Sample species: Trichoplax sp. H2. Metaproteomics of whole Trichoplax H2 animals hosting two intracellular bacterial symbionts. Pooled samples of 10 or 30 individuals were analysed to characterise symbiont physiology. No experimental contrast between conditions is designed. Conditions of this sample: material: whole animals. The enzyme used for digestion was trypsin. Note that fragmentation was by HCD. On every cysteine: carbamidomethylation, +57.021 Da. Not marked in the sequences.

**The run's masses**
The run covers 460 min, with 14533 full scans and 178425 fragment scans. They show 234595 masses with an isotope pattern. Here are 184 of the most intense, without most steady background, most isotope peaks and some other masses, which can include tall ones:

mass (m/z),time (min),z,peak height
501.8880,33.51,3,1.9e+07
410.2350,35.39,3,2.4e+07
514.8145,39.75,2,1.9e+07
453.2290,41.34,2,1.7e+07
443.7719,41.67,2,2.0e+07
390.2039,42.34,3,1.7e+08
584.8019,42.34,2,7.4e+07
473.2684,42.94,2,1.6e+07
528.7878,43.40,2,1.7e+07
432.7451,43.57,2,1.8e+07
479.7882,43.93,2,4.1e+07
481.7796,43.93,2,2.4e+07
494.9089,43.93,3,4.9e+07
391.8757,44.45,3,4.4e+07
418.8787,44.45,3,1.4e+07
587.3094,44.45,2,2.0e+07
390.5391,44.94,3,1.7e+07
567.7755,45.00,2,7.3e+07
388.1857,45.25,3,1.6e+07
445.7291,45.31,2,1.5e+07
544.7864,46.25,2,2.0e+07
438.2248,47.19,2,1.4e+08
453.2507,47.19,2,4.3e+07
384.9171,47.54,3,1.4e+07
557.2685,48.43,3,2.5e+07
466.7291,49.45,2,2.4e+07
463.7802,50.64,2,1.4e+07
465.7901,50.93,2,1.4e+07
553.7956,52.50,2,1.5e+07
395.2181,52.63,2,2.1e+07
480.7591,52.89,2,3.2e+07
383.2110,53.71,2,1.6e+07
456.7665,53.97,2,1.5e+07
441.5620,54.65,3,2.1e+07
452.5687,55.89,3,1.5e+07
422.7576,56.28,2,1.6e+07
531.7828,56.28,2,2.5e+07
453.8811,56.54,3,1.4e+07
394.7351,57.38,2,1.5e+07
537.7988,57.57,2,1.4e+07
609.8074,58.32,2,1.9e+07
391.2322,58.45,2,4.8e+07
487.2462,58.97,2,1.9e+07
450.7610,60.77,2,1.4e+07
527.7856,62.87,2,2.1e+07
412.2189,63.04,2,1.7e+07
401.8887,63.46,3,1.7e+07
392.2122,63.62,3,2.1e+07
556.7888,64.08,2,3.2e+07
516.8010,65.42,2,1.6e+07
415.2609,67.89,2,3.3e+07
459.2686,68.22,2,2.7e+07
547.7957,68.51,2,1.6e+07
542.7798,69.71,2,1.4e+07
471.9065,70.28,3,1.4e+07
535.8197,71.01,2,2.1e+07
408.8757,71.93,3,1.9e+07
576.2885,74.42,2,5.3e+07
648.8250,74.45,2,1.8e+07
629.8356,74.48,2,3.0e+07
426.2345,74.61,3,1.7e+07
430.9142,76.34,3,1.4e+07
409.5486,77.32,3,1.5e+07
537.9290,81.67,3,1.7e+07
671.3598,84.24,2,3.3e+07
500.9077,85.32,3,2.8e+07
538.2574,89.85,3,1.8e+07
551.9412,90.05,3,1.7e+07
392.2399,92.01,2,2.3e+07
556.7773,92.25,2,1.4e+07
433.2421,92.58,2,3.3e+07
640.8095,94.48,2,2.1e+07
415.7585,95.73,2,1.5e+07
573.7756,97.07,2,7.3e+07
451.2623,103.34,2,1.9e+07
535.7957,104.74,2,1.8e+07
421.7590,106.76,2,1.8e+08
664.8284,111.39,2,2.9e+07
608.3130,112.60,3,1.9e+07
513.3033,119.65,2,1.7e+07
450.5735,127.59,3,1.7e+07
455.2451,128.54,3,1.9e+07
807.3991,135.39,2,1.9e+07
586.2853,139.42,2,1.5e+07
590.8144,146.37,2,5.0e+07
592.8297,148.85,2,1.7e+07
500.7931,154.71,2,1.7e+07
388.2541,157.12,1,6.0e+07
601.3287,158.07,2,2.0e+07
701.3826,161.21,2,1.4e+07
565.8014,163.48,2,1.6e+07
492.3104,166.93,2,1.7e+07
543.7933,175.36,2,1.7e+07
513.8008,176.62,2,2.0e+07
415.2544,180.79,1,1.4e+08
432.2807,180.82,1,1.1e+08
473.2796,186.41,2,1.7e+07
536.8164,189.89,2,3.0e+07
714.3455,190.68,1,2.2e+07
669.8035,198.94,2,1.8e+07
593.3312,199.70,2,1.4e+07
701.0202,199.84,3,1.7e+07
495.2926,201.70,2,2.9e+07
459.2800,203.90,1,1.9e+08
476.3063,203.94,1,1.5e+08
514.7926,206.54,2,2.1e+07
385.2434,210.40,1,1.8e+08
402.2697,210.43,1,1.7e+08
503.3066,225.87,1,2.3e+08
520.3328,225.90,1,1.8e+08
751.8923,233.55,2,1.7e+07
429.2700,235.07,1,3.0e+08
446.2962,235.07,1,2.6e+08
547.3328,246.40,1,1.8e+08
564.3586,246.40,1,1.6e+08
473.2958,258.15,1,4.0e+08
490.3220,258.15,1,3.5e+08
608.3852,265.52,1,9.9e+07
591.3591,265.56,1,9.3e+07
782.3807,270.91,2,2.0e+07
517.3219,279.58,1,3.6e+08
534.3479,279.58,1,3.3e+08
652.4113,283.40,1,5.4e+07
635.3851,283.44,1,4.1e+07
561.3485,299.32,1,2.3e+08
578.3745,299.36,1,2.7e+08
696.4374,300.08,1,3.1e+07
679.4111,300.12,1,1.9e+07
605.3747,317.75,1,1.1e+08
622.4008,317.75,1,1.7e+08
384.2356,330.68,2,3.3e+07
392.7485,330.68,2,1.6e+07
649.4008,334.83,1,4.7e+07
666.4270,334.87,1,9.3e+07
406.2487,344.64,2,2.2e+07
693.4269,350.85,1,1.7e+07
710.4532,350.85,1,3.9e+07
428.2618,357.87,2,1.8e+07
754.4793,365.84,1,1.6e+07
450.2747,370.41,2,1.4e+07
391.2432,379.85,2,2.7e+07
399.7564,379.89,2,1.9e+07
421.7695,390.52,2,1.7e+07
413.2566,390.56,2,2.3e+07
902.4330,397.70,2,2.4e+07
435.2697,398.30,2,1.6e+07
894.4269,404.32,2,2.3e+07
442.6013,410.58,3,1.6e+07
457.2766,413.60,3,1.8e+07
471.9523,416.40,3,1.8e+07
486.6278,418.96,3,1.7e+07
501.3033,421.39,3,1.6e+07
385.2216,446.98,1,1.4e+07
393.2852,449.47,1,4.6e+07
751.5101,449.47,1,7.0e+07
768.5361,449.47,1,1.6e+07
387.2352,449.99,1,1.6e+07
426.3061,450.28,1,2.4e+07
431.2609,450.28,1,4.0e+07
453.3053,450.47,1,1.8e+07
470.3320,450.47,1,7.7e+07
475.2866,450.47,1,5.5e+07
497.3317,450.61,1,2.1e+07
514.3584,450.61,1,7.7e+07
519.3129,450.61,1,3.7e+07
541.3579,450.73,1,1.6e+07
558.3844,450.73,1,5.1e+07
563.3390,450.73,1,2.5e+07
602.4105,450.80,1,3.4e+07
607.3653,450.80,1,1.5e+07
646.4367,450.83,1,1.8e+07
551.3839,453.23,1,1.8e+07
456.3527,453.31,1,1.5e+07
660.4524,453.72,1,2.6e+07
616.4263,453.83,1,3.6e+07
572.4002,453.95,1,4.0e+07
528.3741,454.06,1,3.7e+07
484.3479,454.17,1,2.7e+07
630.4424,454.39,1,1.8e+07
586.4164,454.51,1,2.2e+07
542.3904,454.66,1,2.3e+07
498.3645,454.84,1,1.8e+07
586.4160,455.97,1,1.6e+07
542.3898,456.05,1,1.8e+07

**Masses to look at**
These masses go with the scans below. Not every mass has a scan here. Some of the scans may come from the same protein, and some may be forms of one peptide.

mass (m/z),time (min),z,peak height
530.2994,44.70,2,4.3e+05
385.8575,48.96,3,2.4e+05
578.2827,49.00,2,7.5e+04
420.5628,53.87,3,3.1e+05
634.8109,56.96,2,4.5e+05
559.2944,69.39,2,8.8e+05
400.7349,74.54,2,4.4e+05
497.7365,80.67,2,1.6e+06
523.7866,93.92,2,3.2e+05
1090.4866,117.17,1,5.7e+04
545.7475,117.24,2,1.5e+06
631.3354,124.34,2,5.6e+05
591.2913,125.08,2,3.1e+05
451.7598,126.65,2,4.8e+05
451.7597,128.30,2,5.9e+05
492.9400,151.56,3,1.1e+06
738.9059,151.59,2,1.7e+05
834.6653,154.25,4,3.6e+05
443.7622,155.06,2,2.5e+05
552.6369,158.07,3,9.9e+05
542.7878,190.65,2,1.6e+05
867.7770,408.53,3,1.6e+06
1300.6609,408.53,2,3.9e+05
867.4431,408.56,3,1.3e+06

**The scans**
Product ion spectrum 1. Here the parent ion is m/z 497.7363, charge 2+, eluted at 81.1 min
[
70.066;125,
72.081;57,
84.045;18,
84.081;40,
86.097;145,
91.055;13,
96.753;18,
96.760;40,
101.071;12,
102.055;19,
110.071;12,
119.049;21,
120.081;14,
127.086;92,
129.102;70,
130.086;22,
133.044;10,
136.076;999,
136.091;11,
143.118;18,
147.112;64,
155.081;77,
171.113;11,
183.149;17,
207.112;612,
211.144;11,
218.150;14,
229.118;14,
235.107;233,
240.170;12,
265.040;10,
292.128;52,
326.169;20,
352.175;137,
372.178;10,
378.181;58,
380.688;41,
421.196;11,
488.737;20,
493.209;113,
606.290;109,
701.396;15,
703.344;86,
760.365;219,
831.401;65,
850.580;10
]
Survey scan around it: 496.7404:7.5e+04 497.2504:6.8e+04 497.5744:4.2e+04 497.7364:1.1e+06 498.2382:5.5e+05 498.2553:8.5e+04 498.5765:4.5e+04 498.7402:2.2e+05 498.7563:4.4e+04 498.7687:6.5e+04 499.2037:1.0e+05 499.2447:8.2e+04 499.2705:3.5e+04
Fragment matches: imm(P) = 70.066; imm(K-NH3) = 84.081; imm(L/I) = 86.097; internal GP-CO = 127.086; y1-H2O = 129.102; y1-NH3 = 130.086; imm(C(cam)) = 133.044; imm(Y) = 136.076; y1 = 147.112; internal GP = 155.081; internal PL-CO = 183.149; a2 = 207.112; internal PL = 211.144; y2 = 218.150; internal LD = 229.118; b2 = 235.107; b3 = 292.128; internal PLD = 326.169; y6++ = 352.175; y7-NH3++ = 372.178; y3 = 378.181; y7++ = 380.688; precursor-H2O++ = 488.737; y4 = 493.209; y5 = 606.290; y6 = 703.344; y7 = 760.365; y8 = 831.401
Likeliest peptide: YAGPLDCAK
Probability correct: 99%
Source protein: Mitochondrial carnitine/acylcarnitine carrier protein (TRIADDRAFT_25969, B3RXX6, Trichoplax adhaerens)

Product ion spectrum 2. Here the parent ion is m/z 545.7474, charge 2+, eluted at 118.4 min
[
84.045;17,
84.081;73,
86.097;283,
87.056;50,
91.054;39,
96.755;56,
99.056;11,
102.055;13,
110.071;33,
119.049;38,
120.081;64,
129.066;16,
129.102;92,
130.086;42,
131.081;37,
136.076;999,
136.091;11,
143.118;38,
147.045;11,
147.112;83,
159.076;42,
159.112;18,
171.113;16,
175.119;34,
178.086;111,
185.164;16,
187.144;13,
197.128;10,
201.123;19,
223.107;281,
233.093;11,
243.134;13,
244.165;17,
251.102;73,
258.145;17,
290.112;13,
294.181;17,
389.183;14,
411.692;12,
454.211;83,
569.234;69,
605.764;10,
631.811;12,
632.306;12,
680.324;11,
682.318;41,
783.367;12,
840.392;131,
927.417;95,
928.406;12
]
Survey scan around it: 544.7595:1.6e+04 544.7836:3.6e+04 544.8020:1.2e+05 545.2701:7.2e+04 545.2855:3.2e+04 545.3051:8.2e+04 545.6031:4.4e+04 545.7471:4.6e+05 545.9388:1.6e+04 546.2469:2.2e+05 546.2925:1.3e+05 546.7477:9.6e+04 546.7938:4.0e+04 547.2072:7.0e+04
Fragment matches: imm(K-NH3) = 84.081; imm(L/I) = 86.097; imm(F) = 120.081; y1-H2O = 129.102; y1-NH3 = 130.086; internal GT-CO = 131.081; imm(Y) = 136.076; y1 = 147.112; internal GT = 159.076; a2 = 223.107; b2-H2O = 233.093; b2 = 251.102; b3-H2O = 290.112; y2 = 294.181; y7-H2O++ = 411.692; y3 = 454.211; y4 = 569.234; y5 = 682.318; y6 = 783.367; y7 = 840.392; y8 = 927.417
Likeliest peptide: YSGTLDCFK
Probability correct: 99%
Source protein: Mitochondrial carnitine/acylcarnitine carrier protein (TRIADDRAFT_25969, B3RXX6, Trichoplax adhaerens)

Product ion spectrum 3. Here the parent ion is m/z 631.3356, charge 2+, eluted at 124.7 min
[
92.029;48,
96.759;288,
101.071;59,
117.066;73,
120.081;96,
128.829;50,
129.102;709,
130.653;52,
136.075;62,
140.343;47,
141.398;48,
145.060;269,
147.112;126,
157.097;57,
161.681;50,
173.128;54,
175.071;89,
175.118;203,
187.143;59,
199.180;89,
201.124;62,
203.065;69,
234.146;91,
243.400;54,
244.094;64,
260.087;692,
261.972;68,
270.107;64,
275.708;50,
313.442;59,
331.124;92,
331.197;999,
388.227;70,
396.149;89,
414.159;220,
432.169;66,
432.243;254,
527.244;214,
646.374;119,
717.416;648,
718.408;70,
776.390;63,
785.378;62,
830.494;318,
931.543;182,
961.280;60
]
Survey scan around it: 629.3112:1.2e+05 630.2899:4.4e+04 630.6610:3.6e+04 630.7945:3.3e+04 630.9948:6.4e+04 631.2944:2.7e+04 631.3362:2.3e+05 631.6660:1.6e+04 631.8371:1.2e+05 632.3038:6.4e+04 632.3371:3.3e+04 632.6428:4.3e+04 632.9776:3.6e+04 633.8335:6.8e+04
Fragment matches: nothing assigned
Likeliest peptide: not identified

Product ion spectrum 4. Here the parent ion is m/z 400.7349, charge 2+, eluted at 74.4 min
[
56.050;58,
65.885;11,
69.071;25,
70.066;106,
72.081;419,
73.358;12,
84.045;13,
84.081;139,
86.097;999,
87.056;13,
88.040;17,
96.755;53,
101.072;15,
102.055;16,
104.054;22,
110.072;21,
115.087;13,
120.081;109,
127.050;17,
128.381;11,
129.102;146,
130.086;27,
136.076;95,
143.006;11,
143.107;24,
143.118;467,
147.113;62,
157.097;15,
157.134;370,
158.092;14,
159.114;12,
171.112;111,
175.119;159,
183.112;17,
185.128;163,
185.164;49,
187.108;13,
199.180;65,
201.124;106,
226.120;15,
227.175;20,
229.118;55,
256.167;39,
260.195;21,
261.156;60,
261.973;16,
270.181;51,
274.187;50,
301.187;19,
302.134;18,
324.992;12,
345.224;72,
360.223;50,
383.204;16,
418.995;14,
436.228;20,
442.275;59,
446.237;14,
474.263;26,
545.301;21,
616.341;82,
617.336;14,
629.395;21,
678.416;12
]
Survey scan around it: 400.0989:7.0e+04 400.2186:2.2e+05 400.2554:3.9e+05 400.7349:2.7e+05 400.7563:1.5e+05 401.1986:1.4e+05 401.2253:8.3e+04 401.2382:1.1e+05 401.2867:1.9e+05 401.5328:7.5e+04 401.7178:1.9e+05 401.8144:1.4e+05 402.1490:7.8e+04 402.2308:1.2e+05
Fragment matches: imm(E-H2O) = 84.045; imm(L/I) = 86.097; imm(E) = 102.055; internal GL-CO = 143.118; a2 = 157.134; y1-NH3 = 158.092; internal GL = 171.112; y1 = 175.119; b2 = 185.128; b3 = 256.167; y3 = 345.224; y4 = 474.263; y5 = 545.301; y6 = 616.341
Likeliest peptide: ALAAEGLR
Probability correct: 90%
Source protein: Signal recognition particle subunit SRP72 (TRIADDRAFT_58632, B3S385, Trichoplax adhaerens)

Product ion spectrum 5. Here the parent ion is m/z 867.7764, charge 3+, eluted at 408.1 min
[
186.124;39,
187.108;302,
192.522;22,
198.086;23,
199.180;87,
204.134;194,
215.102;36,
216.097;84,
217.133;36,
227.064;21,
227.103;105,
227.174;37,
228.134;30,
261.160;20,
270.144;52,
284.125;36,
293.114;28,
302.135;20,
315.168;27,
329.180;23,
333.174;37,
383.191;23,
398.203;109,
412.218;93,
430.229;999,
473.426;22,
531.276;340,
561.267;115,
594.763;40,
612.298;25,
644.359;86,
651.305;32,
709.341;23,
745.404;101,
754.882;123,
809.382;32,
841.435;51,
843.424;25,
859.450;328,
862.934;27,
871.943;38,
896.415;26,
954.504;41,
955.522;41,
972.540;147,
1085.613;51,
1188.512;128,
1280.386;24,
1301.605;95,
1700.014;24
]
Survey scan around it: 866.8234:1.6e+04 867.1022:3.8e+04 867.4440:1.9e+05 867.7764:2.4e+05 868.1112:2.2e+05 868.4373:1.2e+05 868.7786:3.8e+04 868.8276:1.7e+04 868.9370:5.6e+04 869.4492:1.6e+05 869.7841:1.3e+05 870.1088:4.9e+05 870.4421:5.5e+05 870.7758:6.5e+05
Fragment matches: y2-H2O = 186.124; a2 = 187.108; internal NT-H2O = 198.086; internal LL-CO = 199.180; y2 = 204.134; b2 = 215.102; internal NT = 216.097; internal PE = 227.103; internal LL = 227.174; internal LN = 228.134; internal PAT = 270.144; internal PEG = 284.125; internal YE = 293.114; y3-H2O = 315.168; internal LNT = 329.180; y3 = 333.174; b4 = 383.191; internal PATGA = 398.203; y4-H2O = 412.218; y4 = 430.229; y5 = 531.276; internal PATGAY = 561.267; b7 = 612.298; y6 = 644.359; y7 = 745.404; y8-H2O = 841.435; y8 = 859.450; y9 = 972.540; y10 = 1085.613
Likeliest peptide: DVPATGAYFTSYELLLNTLTPEGK picked at isotope +1
Probability correct: 99%
Source protein: Mitochondrial carnitine/acylcarnitine carrier protein (TRIADDRAFT_25969, B3RXX6, Trichoplax adhaerens)

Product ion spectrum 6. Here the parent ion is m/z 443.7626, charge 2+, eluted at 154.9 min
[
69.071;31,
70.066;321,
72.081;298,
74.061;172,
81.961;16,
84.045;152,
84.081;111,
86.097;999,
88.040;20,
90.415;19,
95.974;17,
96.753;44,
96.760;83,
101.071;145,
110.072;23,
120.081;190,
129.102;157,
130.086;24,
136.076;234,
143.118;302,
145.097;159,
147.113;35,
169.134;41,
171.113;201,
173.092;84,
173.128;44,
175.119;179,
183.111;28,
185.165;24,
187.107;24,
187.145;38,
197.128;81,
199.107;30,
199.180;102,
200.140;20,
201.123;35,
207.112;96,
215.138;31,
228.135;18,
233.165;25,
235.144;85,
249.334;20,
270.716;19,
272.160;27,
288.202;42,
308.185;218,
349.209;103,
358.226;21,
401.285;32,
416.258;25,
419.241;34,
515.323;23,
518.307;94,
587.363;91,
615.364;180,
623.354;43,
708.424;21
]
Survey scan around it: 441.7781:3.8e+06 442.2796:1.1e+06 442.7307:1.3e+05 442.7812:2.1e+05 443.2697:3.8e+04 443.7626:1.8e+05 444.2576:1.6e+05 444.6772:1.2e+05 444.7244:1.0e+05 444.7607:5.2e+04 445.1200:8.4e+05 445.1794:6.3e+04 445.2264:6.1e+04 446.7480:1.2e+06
Fragment matches: imm(P) = 70.066; imm(V) = 72.081; imm(T) = 74.061; imm(L/I) = 86.097; a2 = 143.118; internal PV-CO = 169.134; b2 = 171.113; y1 = 175.119; internal IT-CO = 187.145; internal PV = 197.128; internal TP = 199.107; internal IT = 215.138; b3 = 272.160; y2 = 288.202; y5++ = 308.185; y3 = 419.241; y4 = 518.307; y5 = 615.364
Likeliest peptide: GITPVMLR
Probability correct: 99%
Source protein: Mitochondrial carnitine/acylcarnitine carrier protein (TRIADDRAFT_25969, B3RXX6, Trichoplax adhaerens)

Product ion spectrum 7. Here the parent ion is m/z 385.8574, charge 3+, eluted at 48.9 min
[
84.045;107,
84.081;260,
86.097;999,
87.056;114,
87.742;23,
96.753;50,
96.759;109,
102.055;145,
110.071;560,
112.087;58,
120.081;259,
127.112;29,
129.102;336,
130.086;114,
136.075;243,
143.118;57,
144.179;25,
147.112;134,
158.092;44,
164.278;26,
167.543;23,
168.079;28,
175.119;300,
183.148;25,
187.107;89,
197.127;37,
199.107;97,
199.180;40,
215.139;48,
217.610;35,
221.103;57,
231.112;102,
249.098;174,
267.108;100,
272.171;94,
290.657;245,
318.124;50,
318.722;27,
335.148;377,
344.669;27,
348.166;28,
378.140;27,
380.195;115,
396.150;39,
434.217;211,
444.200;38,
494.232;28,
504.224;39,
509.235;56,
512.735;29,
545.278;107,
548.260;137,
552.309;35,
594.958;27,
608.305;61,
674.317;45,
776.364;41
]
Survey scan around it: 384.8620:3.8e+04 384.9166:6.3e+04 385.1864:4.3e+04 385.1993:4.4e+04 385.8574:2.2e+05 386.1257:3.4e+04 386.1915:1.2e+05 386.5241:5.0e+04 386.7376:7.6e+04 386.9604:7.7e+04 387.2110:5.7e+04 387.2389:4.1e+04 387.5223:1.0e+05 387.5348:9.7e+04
Fragment matches: imm(E-H2O) = 84.045; imm(L/I) = 86.097; imm(N) = 87.056; imm(E) = 102.055; imm(H) = 110.071; imm(R-NH3) = 112.087; y1-NH3 = 158.092; y2++ = 168.079; y1 = 175.119; a2 = 215.139; y3++ = 217.610; internal EH-H2O = 249.098; internal EH = 267.108; y2-NH3 = 318.124; y2 = 335.148; internal EHE-H2O = 378.140; b3 = 380.195; internal EHE = 396.150; y3 = 434.217; b4 = 509.235; y8-H2O++ = 512.735; y4 = 548.260; b5 = 608.305; y6 = 776.364
Likeliest peptide: LEHEVNVCR
Probability correct: 99%
Source protein: HECT-type E3 ubiquitin transferase (TRIADDRAFT_37508, B3RUL4, Trichoplax adhaerens)

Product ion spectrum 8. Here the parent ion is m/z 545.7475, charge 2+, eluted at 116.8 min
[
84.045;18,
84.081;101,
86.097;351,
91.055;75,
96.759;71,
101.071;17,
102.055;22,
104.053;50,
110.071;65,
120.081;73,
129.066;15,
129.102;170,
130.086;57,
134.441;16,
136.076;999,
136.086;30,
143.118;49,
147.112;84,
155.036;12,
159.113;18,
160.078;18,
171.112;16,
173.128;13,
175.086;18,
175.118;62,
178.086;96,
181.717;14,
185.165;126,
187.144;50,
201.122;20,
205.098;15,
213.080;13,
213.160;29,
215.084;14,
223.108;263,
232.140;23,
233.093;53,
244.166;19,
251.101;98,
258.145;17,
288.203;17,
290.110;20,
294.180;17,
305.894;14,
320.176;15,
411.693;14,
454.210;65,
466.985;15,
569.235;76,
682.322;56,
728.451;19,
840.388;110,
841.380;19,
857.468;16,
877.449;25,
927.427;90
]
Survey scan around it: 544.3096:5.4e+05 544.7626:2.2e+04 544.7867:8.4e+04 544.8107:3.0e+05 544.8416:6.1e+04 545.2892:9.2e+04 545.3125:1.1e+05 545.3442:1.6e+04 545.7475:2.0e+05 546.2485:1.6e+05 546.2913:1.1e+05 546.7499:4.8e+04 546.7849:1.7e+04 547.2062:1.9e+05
The same precursor as scan 2, but 2 min earlier. The peaks in common include scan 2's b2, y1, y2, y3, y4, y5, y7 and y8.
Fragment matches: imm(K-NH3) = 84.081; imm(L/I) = 86.097; imm(F) = 120.081; y1-H2O = 129.102; y1-NH3 = 130.086; imm(Y) = 136.076; y1 = 147.112; a2 = 223.108; b2-H2O = 233.093; b2 = 251.101; b3-H2O = 290.110; y2 = 294.180; y7-H2O++ = 411.693; y3 = 454.210; y4 = 569.235; y5 = 682.322; y7 = 840.388; y8 = 927.427
Likeliest peptide: YSGTLDCFK
Probability correct: 99%
Source protein: Mitochondrial carnitine/acylcarnitine carrier protein (TRIADDRAFT_25969, B3RXX6, Trichoplax adhaerens)

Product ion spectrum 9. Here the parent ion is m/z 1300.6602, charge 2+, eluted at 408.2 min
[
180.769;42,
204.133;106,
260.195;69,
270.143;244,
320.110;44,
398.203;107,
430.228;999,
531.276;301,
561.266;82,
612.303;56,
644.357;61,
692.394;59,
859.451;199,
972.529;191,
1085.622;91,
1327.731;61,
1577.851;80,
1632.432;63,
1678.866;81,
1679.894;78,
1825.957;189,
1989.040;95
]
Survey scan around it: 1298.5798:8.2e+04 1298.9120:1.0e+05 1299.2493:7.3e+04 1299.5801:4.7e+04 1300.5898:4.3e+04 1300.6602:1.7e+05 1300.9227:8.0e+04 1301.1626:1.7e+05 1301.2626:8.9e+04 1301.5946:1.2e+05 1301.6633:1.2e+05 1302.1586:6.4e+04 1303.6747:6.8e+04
Fragment matches: y2 = 204.133; internal PAT = 270.143; internal PATGA = 398.203; y4 = 430.228; y5 = 531.276; internal PATGAY = 561.266; b7 = 612.303; y6 = 644.357; y8 = 859.451; y9 = 972.529; y10 = 1085.622; y12 = 1327.731; y14 = 1577.851; y15 = 1678.866; y16 = 1825.957; y17 = 1989.040
Likeliest peptide: DVPATGAYFTSYELLLNTLTPEGK
Probability correct: 99%
Source protein: Mitochondrial carnitine/acylcarnitine carrier protein (TRIADDRAFT_25969, B3RXX6, Trichoplax adhaerens)

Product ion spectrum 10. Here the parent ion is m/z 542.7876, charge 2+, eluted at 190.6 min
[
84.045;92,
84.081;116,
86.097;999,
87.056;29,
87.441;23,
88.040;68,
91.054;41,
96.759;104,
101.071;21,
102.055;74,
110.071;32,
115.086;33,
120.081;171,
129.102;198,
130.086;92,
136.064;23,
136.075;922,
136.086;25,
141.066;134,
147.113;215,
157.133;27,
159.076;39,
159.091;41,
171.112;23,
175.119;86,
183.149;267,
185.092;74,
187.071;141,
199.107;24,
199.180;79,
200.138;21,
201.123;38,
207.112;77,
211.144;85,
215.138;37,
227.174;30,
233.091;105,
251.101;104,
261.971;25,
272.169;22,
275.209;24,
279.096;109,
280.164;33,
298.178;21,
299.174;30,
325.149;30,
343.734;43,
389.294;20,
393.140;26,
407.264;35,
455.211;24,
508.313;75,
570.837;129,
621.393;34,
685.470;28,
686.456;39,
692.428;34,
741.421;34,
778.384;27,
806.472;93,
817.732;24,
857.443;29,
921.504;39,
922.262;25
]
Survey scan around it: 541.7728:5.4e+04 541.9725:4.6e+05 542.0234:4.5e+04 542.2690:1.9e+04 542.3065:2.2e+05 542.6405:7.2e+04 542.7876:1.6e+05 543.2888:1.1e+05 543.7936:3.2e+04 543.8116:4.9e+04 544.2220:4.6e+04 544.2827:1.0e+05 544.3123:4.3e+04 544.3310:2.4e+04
Fragment matches: imm(K-NH3) = 84.081; imm(L/I) = 86.097; imm(N) = 87.056; imm(D) = 88.040; imm(F) = 120.081; y1-H2O = 129.102; y1-NH3 = 130.086; imm(Y) = 136.075; y1 = 147.113; internal LT = 215.138; a2 = 251.101; b2 = 279.096; b3 = 393.140; y3 = 407.264; y4 = 508.313; y5 = 621.393; y6 = 692.428; y7 = 806.472; y8 = 921.504
Likeliest peptide: YDNALTFIK
Probability correct: 99%
Source protein: Signal recognition particle subunit SRP72 (TRIADDRAFT_58632, B3S385, Trichoplax adhaerens)

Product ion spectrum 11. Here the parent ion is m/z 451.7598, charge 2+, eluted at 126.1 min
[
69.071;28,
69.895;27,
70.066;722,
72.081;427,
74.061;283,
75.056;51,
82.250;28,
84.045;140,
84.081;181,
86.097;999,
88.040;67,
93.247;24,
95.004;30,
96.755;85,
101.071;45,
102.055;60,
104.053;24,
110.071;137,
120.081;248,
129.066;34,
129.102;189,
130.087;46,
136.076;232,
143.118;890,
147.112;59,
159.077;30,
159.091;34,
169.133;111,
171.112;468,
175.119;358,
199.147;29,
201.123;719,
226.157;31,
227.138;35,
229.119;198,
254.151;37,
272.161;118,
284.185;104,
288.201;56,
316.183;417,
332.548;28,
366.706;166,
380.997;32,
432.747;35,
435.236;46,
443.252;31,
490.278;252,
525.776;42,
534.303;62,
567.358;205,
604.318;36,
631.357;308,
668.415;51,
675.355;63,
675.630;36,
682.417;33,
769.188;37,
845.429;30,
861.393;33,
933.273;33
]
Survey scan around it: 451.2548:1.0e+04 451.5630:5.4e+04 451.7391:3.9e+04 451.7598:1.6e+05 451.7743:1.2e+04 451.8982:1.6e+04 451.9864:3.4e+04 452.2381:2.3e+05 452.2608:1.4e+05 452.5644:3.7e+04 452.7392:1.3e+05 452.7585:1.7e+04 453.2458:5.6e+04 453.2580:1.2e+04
Relative to scan 6, this peptide measures about 15.99 Da heavier. Recurring here: scan 6's b2, b3, y1 and y2. Shifted by that mass, divided by the ion's charge: that scan's y3 to 435.236, y4 to 534.303, y5 to 631.357, y5++ to 316.183.
Fragment matches: imm(P) = 70.066; imm(V) = 72.081; imm(T) = 74.061; imm(L/I) = 86.097; imm(M) = 104.053; a2 = 143.118; b2 = 171.112; y1 = 175.119; b3-H2O = 254.151; b3 = 272.161; y5-CH4SO++ = 284.185; y2 = 288.201; y5++ = 316.183; y6++ = 366.706; y3 = 435.236; y4 = 534.303; y5-CH4SO = 567.358; y5 = 631.357
Likeliest peptide: GITPVM(ox)LR
Probability correct: 99%
Source protein: Mitochondrial carnitine/acylcarnitine carrier protein (TRIADDRAFT_25969, B3RXX6, Trichoplax adhaerens)

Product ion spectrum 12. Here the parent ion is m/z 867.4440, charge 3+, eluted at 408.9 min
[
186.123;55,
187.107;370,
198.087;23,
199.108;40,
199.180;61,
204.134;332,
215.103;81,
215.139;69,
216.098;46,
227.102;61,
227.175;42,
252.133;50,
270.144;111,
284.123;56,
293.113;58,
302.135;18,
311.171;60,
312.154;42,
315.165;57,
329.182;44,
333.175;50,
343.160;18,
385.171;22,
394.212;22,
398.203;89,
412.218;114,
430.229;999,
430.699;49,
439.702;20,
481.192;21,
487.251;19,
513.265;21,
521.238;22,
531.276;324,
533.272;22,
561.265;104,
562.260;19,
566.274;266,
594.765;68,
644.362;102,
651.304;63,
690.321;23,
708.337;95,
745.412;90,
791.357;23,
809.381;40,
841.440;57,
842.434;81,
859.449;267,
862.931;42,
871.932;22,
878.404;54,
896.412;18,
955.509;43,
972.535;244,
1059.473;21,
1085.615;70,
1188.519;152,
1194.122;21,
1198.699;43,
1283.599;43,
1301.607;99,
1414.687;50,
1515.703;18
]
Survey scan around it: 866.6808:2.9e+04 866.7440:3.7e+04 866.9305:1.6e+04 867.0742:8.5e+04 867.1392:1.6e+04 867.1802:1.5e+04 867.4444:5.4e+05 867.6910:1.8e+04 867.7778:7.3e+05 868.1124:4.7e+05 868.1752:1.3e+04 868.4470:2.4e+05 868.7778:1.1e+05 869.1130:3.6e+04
The same neutral mass as scan 9, at another charge. Recurring here: scan 9's y2, y4, y5, y6, y8, y9 and y10.
Fragment matches: y2-H2O = 186.123; a2 = 187.107; internal NT-H2O = 198.087; internal TP = 199.108; internal LL-CO = 199.180; y2 = 204.134; b2 = 215.103; internal TL = 215.139; internal NT = 216.098; internal PE = 227.102; internal LL = 227.175; internal PAT-H2O = 252.133; internal PAT = 270.144; internal PEG = 284.123; internal YE = 293.113; internal LNT-H2O = 311.171; b3 = 312.154; y3-H2O = 315.165; internal LNT = 329.182; y3 = 333.175; internal TPEG = 385.171; internal PATGA = 398.203; y4-H2O = 412.218; y4 = 430.229; internal TSYE = 481.192; y5-H2O = 513.265; y5 = 531.276; internal PATGAY = 561.265; y6 = 644.362; y7 = 745.412; y8-H2O = 841.440; y8-NH3 = 842.434; y8 = 859.449; y9-NH3 = 955.509; y9 = 972.535; y10 = 1085.615; y11 = 1198.699; b14 = 1515.703
Likeliest peptide: DVPATGAYFTSYELLLNTLTPEGK
Probability correct: 99%
Source protein: Mitochondrial carnitine/acylcarnitine carrier protein (TRIADDRAFT_25969, B3RXX6, Trichoplax adhaerens)

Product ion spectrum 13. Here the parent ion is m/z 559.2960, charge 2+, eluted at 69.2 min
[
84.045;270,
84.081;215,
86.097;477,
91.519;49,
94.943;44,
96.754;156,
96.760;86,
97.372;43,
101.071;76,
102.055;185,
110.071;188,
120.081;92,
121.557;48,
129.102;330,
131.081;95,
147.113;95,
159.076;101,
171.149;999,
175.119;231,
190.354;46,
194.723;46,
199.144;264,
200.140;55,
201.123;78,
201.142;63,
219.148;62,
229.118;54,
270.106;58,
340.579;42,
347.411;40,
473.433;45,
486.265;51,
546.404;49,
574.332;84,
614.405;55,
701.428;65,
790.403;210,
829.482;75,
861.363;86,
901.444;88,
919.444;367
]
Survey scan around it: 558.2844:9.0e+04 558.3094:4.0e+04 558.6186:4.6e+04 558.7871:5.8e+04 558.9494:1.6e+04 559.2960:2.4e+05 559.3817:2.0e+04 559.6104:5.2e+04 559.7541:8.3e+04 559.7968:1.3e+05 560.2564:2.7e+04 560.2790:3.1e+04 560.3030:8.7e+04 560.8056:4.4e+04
Fragment matches: imm(E-H2O) = 84.045; imm(L/I) = 86.097; imm(E) = 102.055; a2 = 171.149; y1 = 175.119; b2 = 199.144; internal VE-CO = 201.123; internal VE = 229.118; y4-NH3 = 486.265; y5 = 574.332; y7 = 790.403; y8 = 919.444
Likeliest peptide: VVETDANTLR
Probability correct: 80%
Alternatives: another sequence or form (prob. 20%)
Source protein: HECT-type E3 ubiquitin transferase (TRIADDRAFT_37508, B3RUL4, Trichoplax adhaerens), if the peptide is right

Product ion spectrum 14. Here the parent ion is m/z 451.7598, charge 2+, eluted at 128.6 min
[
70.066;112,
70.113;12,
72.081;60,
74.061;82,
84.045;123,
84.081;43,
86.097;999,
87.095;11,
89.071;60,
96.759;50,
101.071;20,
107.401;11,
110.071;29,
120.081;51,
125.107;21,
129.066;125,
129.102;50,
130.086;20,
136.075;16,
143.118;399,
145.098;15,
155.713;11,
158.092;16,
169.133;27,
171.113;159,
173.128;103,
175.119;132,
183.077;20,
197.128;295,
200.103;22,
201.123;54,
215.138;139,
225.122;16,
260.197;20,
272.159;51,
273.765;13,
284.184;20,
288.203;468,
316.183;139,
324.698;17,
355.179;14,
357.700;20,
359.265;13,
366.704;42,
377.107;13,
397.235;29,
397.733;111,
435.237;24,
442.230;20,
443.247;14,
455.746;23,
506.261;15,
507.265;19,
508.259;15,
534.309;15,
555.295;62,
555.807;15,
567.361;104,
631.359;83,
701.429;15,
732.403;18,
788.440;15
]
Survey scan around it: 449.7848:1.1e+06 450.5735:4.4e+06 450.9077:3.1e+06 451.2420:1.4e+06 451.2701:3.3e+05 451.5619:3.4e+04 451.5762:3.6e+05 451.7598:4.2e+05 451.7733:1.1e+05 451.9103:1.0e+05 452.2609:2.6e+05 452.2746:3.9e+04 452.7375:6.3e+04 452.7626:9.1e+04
Same precursor as scan 11, but 2 min later. The peaks in common include that scan's b3, y1, y2, y3, y4, y5, y5++ and y6++.
Fragment matches: imm(P) = 70.066; imm(V) = 72.081; imm(T) = 74.061; imm(L/I) = 86.097; a2 = 143.118; y1-NH3 = 158.092; internal PV-CO = 169.133; b2 = 171.113; y1 = 175.119; internal PV = 197.128; internal IT = 215.138; b3 = 272.159; y5-CH4SO++ = 284.184; y2 = 288.203; y5++ = 316.183; y6-H2O++ = 357.700; y6++ = 366.704; y3 = 435.237; precursor-NH3++ = 443.247; y4 = 534.309; y5-CH4SO = 567.361; y5 = 631.359; y6 = 732.403
Likeliest peptide: GITPVM(ox)LR
Probability correct: 99%
Source protein: Mitochondrial carnitine/acylcarnitine carrier protein (TRIADDRAFT_25969, B3RXX6, Trichoplax adhaerens)

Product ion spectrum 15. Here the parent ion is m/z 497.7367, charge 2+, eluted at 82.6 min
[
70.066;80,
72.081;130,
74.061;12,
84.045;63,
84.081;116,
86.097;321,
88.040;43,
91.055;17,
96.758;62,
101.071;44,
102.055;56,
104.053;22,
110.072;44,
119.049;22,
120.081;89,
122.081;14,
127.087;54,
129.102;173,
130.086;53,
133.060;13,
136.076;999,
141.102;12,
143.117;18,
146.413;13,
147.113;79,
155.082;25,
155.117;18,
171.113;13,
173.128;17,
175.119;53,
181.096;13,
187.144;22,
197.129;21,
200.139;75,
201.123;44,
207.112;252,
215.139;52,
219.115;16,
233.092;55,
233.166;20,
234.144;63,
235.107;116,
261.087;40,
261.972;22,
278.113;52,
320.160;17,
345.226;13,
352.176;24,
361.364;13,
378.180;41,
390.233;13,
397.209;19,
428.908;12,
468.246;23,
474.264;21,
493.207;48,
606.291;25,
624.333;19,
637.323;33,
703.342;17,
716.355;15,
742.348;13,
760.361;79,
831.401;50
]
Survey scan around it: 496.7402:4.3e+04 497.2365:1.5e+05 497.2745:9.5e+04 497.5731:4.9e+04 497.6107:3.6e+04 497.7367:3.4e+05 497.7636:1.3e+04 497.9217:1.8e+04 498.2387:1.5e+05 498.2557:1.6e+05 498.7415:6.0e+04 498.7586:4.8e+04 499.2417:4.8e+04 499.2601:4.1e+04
Same precursor as scan 1, but 2 min later. Recurring here: that scan's y1, y3, y4, y5, y6, y6++, y7 and y8.
Fragment matches: imm(P) = 70.066; imm(K-NH3) = 84.081; imm(L/I) = 86.097; imm(D) = 88.040; internal GP-CO = 127.087; y1-H2O = 129.102; y1-NH3 = 130.086; imm(Y) = 136.076; y1 = 147.113; internal GP = 155.082; y2-H2O = 200.139; y2-NH3 = 201.123; a2 = 207.112; b2 = 235.107; y6++ = 352.176; y3 = 378.180; y4 = 493.207; y5 = 606.291; y6 = 703.342; y7-H2O = 742.348; y7 = 760.361; y8 = 831.401
Likeliest peptide: YAGPLDCAK
Probability correct: 99%
Source protein: Mitochondrial carnitine/acylcarnitine carrier protein (TRIADDRAFT_25969, B3RXX6, Trichoplax adhaerens)

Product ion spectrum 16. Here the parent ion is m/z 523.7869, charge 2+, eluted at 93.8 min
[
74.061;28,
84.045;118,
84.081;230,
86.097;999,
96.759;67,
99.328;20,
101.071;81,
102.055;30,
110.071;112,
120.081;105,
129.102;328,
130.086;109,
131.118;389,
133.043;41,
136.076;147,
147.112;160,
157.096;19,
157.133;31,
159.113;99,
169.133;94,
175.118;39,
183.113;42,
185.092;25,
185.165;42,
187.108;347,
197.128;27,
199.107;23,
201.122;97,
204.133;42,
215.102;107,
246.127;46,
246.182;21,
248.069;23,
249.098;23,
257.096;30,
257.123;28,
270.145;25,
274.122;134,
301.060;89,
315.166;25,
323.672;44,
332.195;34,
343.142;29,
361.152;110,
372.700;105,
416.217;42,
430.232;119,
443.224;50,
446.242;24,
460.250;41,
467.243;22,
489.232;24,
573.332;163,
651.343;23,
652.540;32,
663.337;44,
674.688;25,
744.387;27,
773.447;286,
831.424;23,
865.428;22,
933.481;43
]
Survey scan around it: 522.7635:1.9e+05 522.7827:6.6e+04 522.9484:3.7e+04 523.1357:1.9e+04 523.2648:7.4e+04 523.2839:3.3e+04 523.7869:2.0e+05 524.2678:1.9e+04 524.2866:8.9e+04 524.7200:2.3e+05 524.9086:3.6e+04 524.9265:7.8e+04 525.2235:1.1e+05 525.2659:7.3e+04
Fragment matches: imm(Q-NH3) = 84.045; imm(K-NH3) = 84.081; imm(L/I) = 86.097; imm(Q) = 101.071; y1-H2O = 129.102; y1-NH3 = 130.086; imm(C(cam)) = 133.043; y1 = 147.112; internal SL-H2O = 183.113; y2-NH3 = 187.108; internal SL = 201.122; y2 = 204.133; a2 = 246.127; internal CS = 248.069; internal QQ = 257.123; b2 = 274.122; y3-NH3 = 315.166; y3 = 332.195; b3-H2O = 343.142; b3 = 361.152; y4-NH3 = 443.224; y4 = 460.250; y8++ = 467.243; y5 = 573.332; y7 = 773.447; y8 = 933.481
Likeliest peptide: LCSLIQQGK
Probability correct: 99%
Source protein: Signal recognition particle subunit SRP72 (TRIADDRAFT_58632, B3S385, Trichoplax adhaerens)

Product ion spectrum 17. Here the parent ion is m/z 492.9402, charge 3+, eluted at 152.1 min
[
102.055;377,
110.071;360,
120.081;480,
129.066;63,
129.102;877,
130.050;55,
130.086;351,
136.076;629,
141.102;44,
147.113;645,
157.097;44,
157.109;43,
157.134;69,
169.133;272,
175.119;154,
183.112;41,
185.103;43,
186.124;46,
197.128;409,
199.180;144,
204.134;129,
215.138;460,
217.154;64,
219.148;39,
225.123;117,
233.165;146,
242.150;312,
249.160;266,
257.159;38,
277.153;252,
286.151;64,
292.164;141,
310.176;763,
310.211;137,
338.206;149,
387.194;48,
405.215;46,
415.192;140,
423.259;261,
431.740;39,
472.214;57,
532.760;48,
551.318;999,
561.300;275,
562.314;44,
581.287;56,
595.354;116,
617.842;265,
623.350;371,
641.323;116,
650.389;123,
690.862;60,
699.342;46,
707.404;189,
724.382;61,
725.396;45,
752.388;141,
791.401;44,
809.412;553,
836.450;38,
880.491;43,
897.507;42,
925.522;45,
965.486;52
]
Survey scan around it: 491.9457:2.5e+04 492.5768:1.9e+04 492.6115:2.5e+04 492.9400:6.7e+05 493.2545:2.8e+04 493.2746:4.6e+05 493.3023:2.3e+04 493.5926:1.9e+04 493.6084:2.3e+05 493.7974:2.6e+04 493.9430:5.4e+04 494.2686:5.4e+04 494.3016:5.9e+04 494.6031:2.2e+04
Fragment matches: a1 = 102.055; internal GA = 129.066; y1-H2O = 129.102; y1-NH3 = 130.086; imm(Y) = 136.076; y1 = 147.113; internal GV = 157.097; a2 = 215.138; b2-H2O = 225.123; internal GAL = 242.150; internal LY-CO = 249.160; internal LY = 277.153; internal RE = 286.151; y2-H2O = 292.164; y2 = 310.176; b3-H2O = 338.206; b7-H2O++ = 405.215; internal REE = 415.192; y3 = 423.259; internal REEG = 472.214; y5 = 551.318; y10++ = 561.300; y11++ = 617.842; b5-H2O = 623.350; y6 = 650.389; y7 = 707.404; b6-H2O = 752.388; b7-H2O = 809.412; y8 = 836.450; y9 = 965.486
Likeliest peptide: ELIREEGVGALYK
Probability correct: 99%
Source protein: Mitochondrial carnitine/acylcarnitine carrier protein (TRIADDRAFT_25969, B3RXX6, Trichoplax adhaerens)

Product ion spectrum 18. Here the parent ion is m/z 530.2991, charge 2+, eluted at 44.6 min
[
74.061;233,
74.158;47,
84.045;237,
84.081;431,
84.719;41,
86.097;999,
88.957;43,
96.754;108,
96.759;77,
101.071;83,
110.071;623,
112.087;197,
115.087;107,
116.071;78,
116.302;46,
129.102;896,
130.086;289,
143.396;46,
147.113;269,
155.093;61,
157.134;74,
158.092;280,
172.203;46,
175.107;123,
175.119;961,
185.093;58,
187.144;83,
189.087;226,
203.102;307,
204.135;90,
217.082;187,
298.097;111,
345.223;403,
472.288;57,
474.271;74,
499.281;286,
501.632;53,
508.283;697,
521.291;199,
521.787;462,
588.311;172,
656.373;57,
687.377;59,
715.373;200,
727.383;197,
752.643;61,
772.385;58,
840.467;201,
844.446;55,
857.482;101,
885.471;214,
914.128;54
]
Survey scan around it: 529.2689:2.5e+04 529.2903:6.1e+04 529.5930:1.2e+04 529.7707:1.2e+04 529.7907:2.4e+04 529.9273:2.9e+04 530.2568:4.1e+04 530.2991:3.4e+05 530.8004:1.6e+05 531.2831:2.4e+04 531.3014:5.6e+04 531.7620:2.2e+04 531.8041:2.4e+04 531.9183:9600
Fragment matches: a1 = 74.061; imm(E-H2O) = 84.045; imm(L/I) = 86.097; imm(R-NH3) = 112.087; y1-NH3 = 158.092; a2 = 175.107; y1 = 175.119; b2-H2O = 185.093; b2 = 203.102; y3 = 345.223; b4 = 472.288; y4 = 474.271; precursor-H2O++ = 521.291; precursor-NH3++ = 521.787; y5 = 588.311; a6 = 687.377; b6 = 715.373; y6-NH3 = 727.383; b7 = 772.385; y7-NH3 = 840.467; y7 = 857.482; b8 = 885.471
Likeliest peptide: TTIRNEGLR
Probability correct: 99%
Source protein: Mitochondrial carnitine/acylcarnitine carrier protein (TRIADDRAFT_25969, B3RXX6, Trichoplax adhaerens)

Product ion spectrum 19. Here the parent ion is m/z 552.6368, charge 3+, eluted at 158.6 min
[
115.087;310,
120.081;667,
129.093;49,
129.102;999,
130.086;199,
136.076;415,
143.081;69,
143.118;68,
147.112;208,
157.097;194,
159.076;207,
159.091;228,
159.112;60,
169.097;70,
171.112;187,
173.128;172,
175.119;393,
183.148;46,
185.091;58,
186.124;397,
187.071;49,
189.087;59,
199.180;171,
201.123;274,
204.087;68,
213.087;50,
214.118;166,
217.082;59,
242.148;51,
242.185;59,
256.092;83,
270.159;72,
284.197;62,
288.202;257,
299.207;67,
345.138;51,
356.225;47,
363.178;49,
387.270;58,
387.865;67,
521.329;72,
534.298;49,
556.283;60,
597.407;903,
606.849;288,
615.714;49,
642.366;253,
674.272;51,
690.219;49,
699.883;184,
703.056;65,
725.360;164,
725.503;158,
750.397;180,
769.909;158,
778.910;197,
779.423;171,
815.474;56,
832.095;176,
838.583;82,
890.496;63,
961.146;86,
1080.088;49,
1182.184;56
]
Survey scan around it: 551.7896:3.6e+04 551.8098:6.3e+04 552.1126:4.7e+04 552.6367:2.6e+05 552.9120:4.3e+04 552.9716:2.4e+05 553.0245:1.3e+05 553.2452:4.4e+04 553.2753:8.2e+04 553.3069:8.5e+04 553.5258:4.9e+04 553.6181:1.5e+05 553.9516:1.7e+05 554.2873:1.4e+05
Fragment matches: a2 = 129.102; b2 = 157.097; y1 = 175.119; y5++ = 299.207; internal GTDA = 345.138; y3 = 387.270; y5 = 597.407; y11++ = 606.849; y12++ = 642.366; y13++ = 699.883; y6 = 725.503; y14++ = 750.397; y15-H2O++ = 769.909; y15++ = 778.910; y7 = 838.583
Likeliest peptide: VGTDAGDSDLKPIIVR
Probability correct: 99%
Source protein: Signal recognition particle subunit SRP72 (TRIADDRAFT_58632, B3S385, Trichoplax adhaerens)

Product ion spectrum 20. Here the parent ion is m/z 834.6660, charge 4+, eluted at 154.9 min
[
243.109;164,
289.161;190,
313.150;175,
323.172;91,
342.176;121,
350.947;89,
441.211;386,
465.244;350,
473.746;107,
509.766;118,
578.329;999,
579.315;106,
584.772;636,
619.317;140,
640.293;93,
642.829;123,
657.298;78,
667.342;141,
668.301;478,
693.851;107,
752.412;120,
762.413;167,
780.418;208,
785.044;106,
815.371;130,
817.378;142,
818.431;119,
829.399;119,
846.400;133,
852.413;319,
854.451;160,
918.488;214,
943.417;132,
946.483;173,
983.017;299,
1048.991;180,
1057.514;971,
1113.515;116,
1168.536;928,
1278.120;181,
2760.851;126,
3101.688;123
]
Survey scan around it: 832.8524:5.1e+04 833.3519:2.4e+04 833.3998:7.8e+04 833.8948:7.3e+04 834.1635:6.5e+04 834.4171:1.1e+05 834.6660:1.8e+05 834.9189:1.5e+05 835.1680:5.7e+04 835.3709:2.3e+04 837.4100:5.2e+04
Fragment matches: nothing assigned
Likeliest peptide: no peptide assigned

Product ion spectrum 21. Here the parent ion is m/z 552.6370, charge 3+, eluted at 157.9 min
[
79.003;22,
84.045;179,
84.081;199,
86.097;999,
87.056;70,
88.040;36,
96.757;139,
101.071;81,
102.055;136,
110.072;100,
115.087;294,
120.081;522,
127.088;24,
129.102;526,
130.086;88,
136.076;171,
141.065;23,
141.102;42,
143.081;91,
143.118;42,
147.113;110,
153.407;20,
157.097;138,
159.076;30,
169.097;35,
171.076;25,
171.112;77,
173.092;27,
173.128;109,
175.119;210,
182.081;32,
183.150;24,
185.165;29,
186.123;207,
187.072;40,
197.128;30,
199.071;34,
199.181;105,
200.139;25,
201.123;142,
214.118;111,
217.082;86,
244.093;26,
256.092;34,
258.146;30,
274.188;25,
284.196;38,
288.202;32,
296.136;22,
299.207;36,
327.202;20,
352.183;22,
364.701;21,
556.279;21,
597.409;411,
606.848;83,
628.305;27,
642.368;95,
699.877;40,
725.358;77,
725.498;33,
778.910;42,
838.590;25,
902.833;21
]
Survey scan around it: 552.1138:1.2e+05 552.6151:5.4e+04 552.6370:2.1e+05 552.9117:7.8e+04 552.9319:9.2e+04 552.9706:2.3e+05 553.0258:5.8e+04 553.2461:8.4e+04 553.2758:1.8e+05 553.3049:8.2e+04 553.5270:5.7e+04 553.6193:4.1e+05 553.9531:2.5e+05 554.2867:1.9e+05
The same precursor as scan 19. Recurring here: scan 19's y5, y5++, y6, y7, y11++, y12++, y13++ and y15++.
Fragment matches: imm(K-NH3) = 84.081; imm(L/I) = 86.097; imm(D) = 88.040; a2 = 129.102; internal GT-H2O = 141.065; b2 = 157.097; internal GT = 159.076; y1 = 175.119; internal DA = 187.072; internal TD-H2O = 199.071; internal TD = 217.082; internal DAG = 244.093; b3 = 258.146; y2 = 274.188; y5++ = 299.207; y5 = 597.409; y11++ = 606.848; y12++ = 642.368; y13++ = 699.877; y6 = 725.498; y15++ = 778.910; y7 = 838.590
Likeliest peptide: VGTDAGDSDLKPIIVR
Probability correct: 99%
Source protein: Signal recognition particle subunit SRP72 (TRIADDRAFT_58632, B3S385, Trichoplax adhaerens)

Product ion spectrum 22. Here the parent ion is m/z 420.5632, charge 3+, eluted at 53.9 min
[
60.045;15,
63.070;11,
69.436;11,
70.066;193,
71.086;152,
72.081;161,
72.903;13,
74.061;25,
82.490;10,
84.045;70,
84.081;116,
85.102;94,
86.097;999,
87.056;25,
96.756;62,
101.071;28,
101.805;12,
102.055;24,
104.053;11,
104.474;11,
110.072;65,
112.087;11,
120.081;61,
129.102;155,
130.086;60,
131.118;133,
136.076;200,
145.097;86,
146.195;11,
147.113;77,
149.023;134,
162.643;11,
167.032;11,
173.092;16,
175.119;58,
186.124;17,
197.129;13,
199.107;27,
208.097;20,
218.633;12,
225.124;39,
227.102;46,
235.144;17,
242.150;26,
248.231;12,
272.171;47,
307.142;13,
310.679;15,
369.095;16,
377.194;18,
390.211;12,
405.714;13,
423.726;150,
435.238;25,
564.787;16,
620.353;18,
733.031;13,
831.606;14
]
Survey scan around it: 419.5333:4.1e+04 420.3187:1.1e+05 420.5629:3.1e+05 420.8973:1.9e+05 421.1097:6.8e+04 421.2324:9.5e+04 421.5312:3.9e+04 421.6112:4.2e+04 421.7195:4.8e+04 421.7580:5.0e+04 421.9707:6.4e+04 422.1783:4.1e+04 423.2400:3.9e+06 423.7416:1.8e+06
Fragment matches: imm(P) = 70.066; imm(T) = 74.061; imm(E-H2O) = 84.045; imm(K-NH3) = 84.081; imm(L/I) = 86.097; imm(Q) = 101.071; imm(E) = 102.055; imm(R-NH3) = 112.087; imm(Y) = 136.076; internal TA-CO = 145.097; internal TA = 173.092; y1 = 175.119; internal GK = 186.124; internal PE-CO = 199.107; b2-NH3 = 225.124; internal PE = 227.102; b2 = 242.150; y2 = 272.171; y5++ = 310.679; y7++ = 423.726; y3 = 435.238; y10-H2O++ = 564.787; y5 = 620.353
Likeliest peptide: LQTAPEGKYPR
Probability correct: 98%
Source protein: Mitochondrial carnitine/acylcarnitine carrier protein (TRIADDRAFT_25969, B3RXX6, Trichoplax adhaerens)

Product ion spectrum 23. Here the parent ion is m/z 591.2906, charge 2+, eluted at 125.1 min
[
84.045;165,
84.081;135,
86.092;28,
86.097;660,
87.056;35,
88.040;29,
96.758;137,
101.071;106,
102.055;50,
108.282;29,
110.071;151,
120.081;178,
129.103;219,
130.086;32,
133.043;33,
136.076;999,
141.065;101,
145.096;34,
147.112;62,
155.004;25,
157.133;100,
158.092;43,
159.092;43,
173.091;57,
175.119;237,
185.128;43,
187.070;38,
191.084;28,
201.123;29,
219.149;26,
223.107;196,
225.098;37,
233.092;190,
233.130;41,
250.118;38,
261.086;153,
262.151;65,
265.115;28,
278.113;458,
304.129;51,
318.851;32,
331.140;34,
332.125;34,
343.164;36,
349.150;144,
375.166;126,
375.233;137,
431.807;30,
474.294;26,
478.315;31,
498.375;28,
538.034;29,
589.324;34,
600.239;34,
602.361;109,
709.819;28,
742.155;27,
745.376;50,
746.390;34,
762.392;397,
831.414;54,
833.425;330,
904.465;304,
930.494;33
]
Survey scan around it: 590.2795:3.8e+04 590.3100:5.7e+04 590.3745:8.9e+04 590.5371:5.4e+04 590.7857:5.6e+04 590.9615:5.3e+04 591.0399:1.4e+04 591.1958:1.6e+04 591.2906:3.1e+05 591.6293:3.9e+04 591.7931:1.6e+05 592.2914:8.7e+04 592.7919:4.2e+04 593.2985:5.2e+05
Fragment matches: imm(L/I) = 86.097; imm(N) = 87.056; imm(C(cam)) = 133.043; imm(Y) = 136.076; y1-NH3 = 158.092; y1 = 175.119; internal LS = 201.123; a2 = 250.118; b2-NH3 = 261.086; y2 = 262.151; b2 = 278.113; b3-H2O = 331.140; b3-NH3 = 332.125; b3 = 349.150; y3 = 375.233; y5 = 602.361; y6 = 762.392; y7 = 833.425; y8 = 904.465
Likeliest peptide: YNAACNLLSR
Probability correct: 99%
Source protein: Signal recognition particle subunit SRP72 (TRIADDRAFT_58632, B3S385, Trichoplax adhaerens)

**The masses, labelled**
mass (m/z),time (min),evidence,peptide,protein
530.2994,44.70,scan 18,TTIRNEGLR,Mitochondrial carnitine/acylcarnitine carrier protein (B3RXX6)
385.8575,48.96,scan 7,LEHEVNVCR,HECT-type E3 ubiquitin transferase (B3RUL4)
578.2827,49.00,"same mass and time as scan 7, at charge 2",LEHEVNVCR,HECT-type E3 ubiquitin transferase (B3RUL4)
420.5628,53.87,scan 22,LQTAPEGKYPR,Mitochondrial carnitine/acylcarnitine carrier protein (B3RXX6)
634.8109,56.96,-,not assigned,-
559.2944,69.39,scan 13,VVETDANTLR (uncertain),"HECT-type E3 ubiquitin transferase (B3RUL4), if the peptide is right"
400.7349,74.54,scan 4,ALAAEGLR,Signal recognition particle subunit SRP72 (B3S385)
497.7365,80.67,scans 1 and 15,YAGPLDCAK,Mitochondrial carnitine/acylcarnitine carrier protein (B3RXX6)
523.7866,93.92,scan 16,LCSLIQQGK,Signal recognition particle subunit SRP72 (B3S385)
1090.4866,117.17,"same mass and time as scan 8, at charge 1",YSGTLDCFK,Mitochondrial carnitine/acylcarnitine carrier protein (B3RXX6)
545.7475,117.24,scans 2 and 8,YSGTLDCFK,Mitochondrial carnitine/acylcarnitine carrier protein (B3RXX6)
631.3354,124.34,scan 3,not assigned,-
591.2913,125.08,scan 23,YNAACNLLSR,Signal recognition particle subunit SRP72 (B3S385)
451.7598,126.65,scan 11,GITPVM(ox)LR,Mitochondrial carnitine/acylcarnitine carrier protein (B3RXX6)
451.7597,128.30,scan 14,GITPVM(ox)LR,Mitochondrial carnitine/acylcarnitine carrier protein (B3RXX6)
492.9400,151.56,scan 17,ELIREEGVGALYK,Mitochondrial carnitine/acylcarnitine carrier protein (B3RXX6)
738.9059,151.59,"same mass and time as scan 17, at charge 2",ELIREEGVGALYK,Mitochondrial carnitine/acylcarnitine carrier protein (B3RXX6)
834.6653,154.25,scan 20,not assigned,-
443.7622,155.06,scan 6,GITPVMLR,Mitochondrial carnitine/acylcarnitine carrier protein (B3RXX6)
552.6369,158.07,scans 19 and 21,VGTDAGDSDLKPIIVR,Signal recognition particle subunit SRP72 (B3S385)
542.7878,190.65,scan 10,YDNALTFIK,Signal recognition particle subunit SRP72 (B3S385)
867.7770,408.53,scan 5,DVPATGAYFTSYELLLNTLTPEGK picked at isotope +1,Mitochondrial carnitine/acylcarnitine carrier protein (B3RXX6)
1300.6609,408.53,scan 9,DVPATGAYFTSYELLLNTLTPEGK,Mitochondrial carnitine/acylcarnitine carrier protein (B3RXX6)
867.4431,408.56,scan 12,DVPATGAYFTSYELLLNTLTPEGK,Mitochondrial carnitine/acylcarnitine carrier protein (B3RXX6)

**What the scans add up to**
- Scans 1, 2, 5, 6, 8, 9, 11, 12, 14, 15, 17, 18 and 22: 7 peptides of Mitochondrial carnitine/acylcarnitine carrier protein (TRIADDRAFT_25969, B3RXX6, Trichoplax adhaerens). These scans cover residues 48-65, 145-153, 175-198, 233-243 and 251-271 of its 297 residues.
- Scans 4, 10, 16, 19, 21 and 23: 5 peptides of Signal recognition particle subunit SRP72 (TRIADDRAFT_58632, B3S385, Trichoplax adhaerens). These scans cover residues 52-69, 174-183, 255-262 and 481-496 of its 605 residues.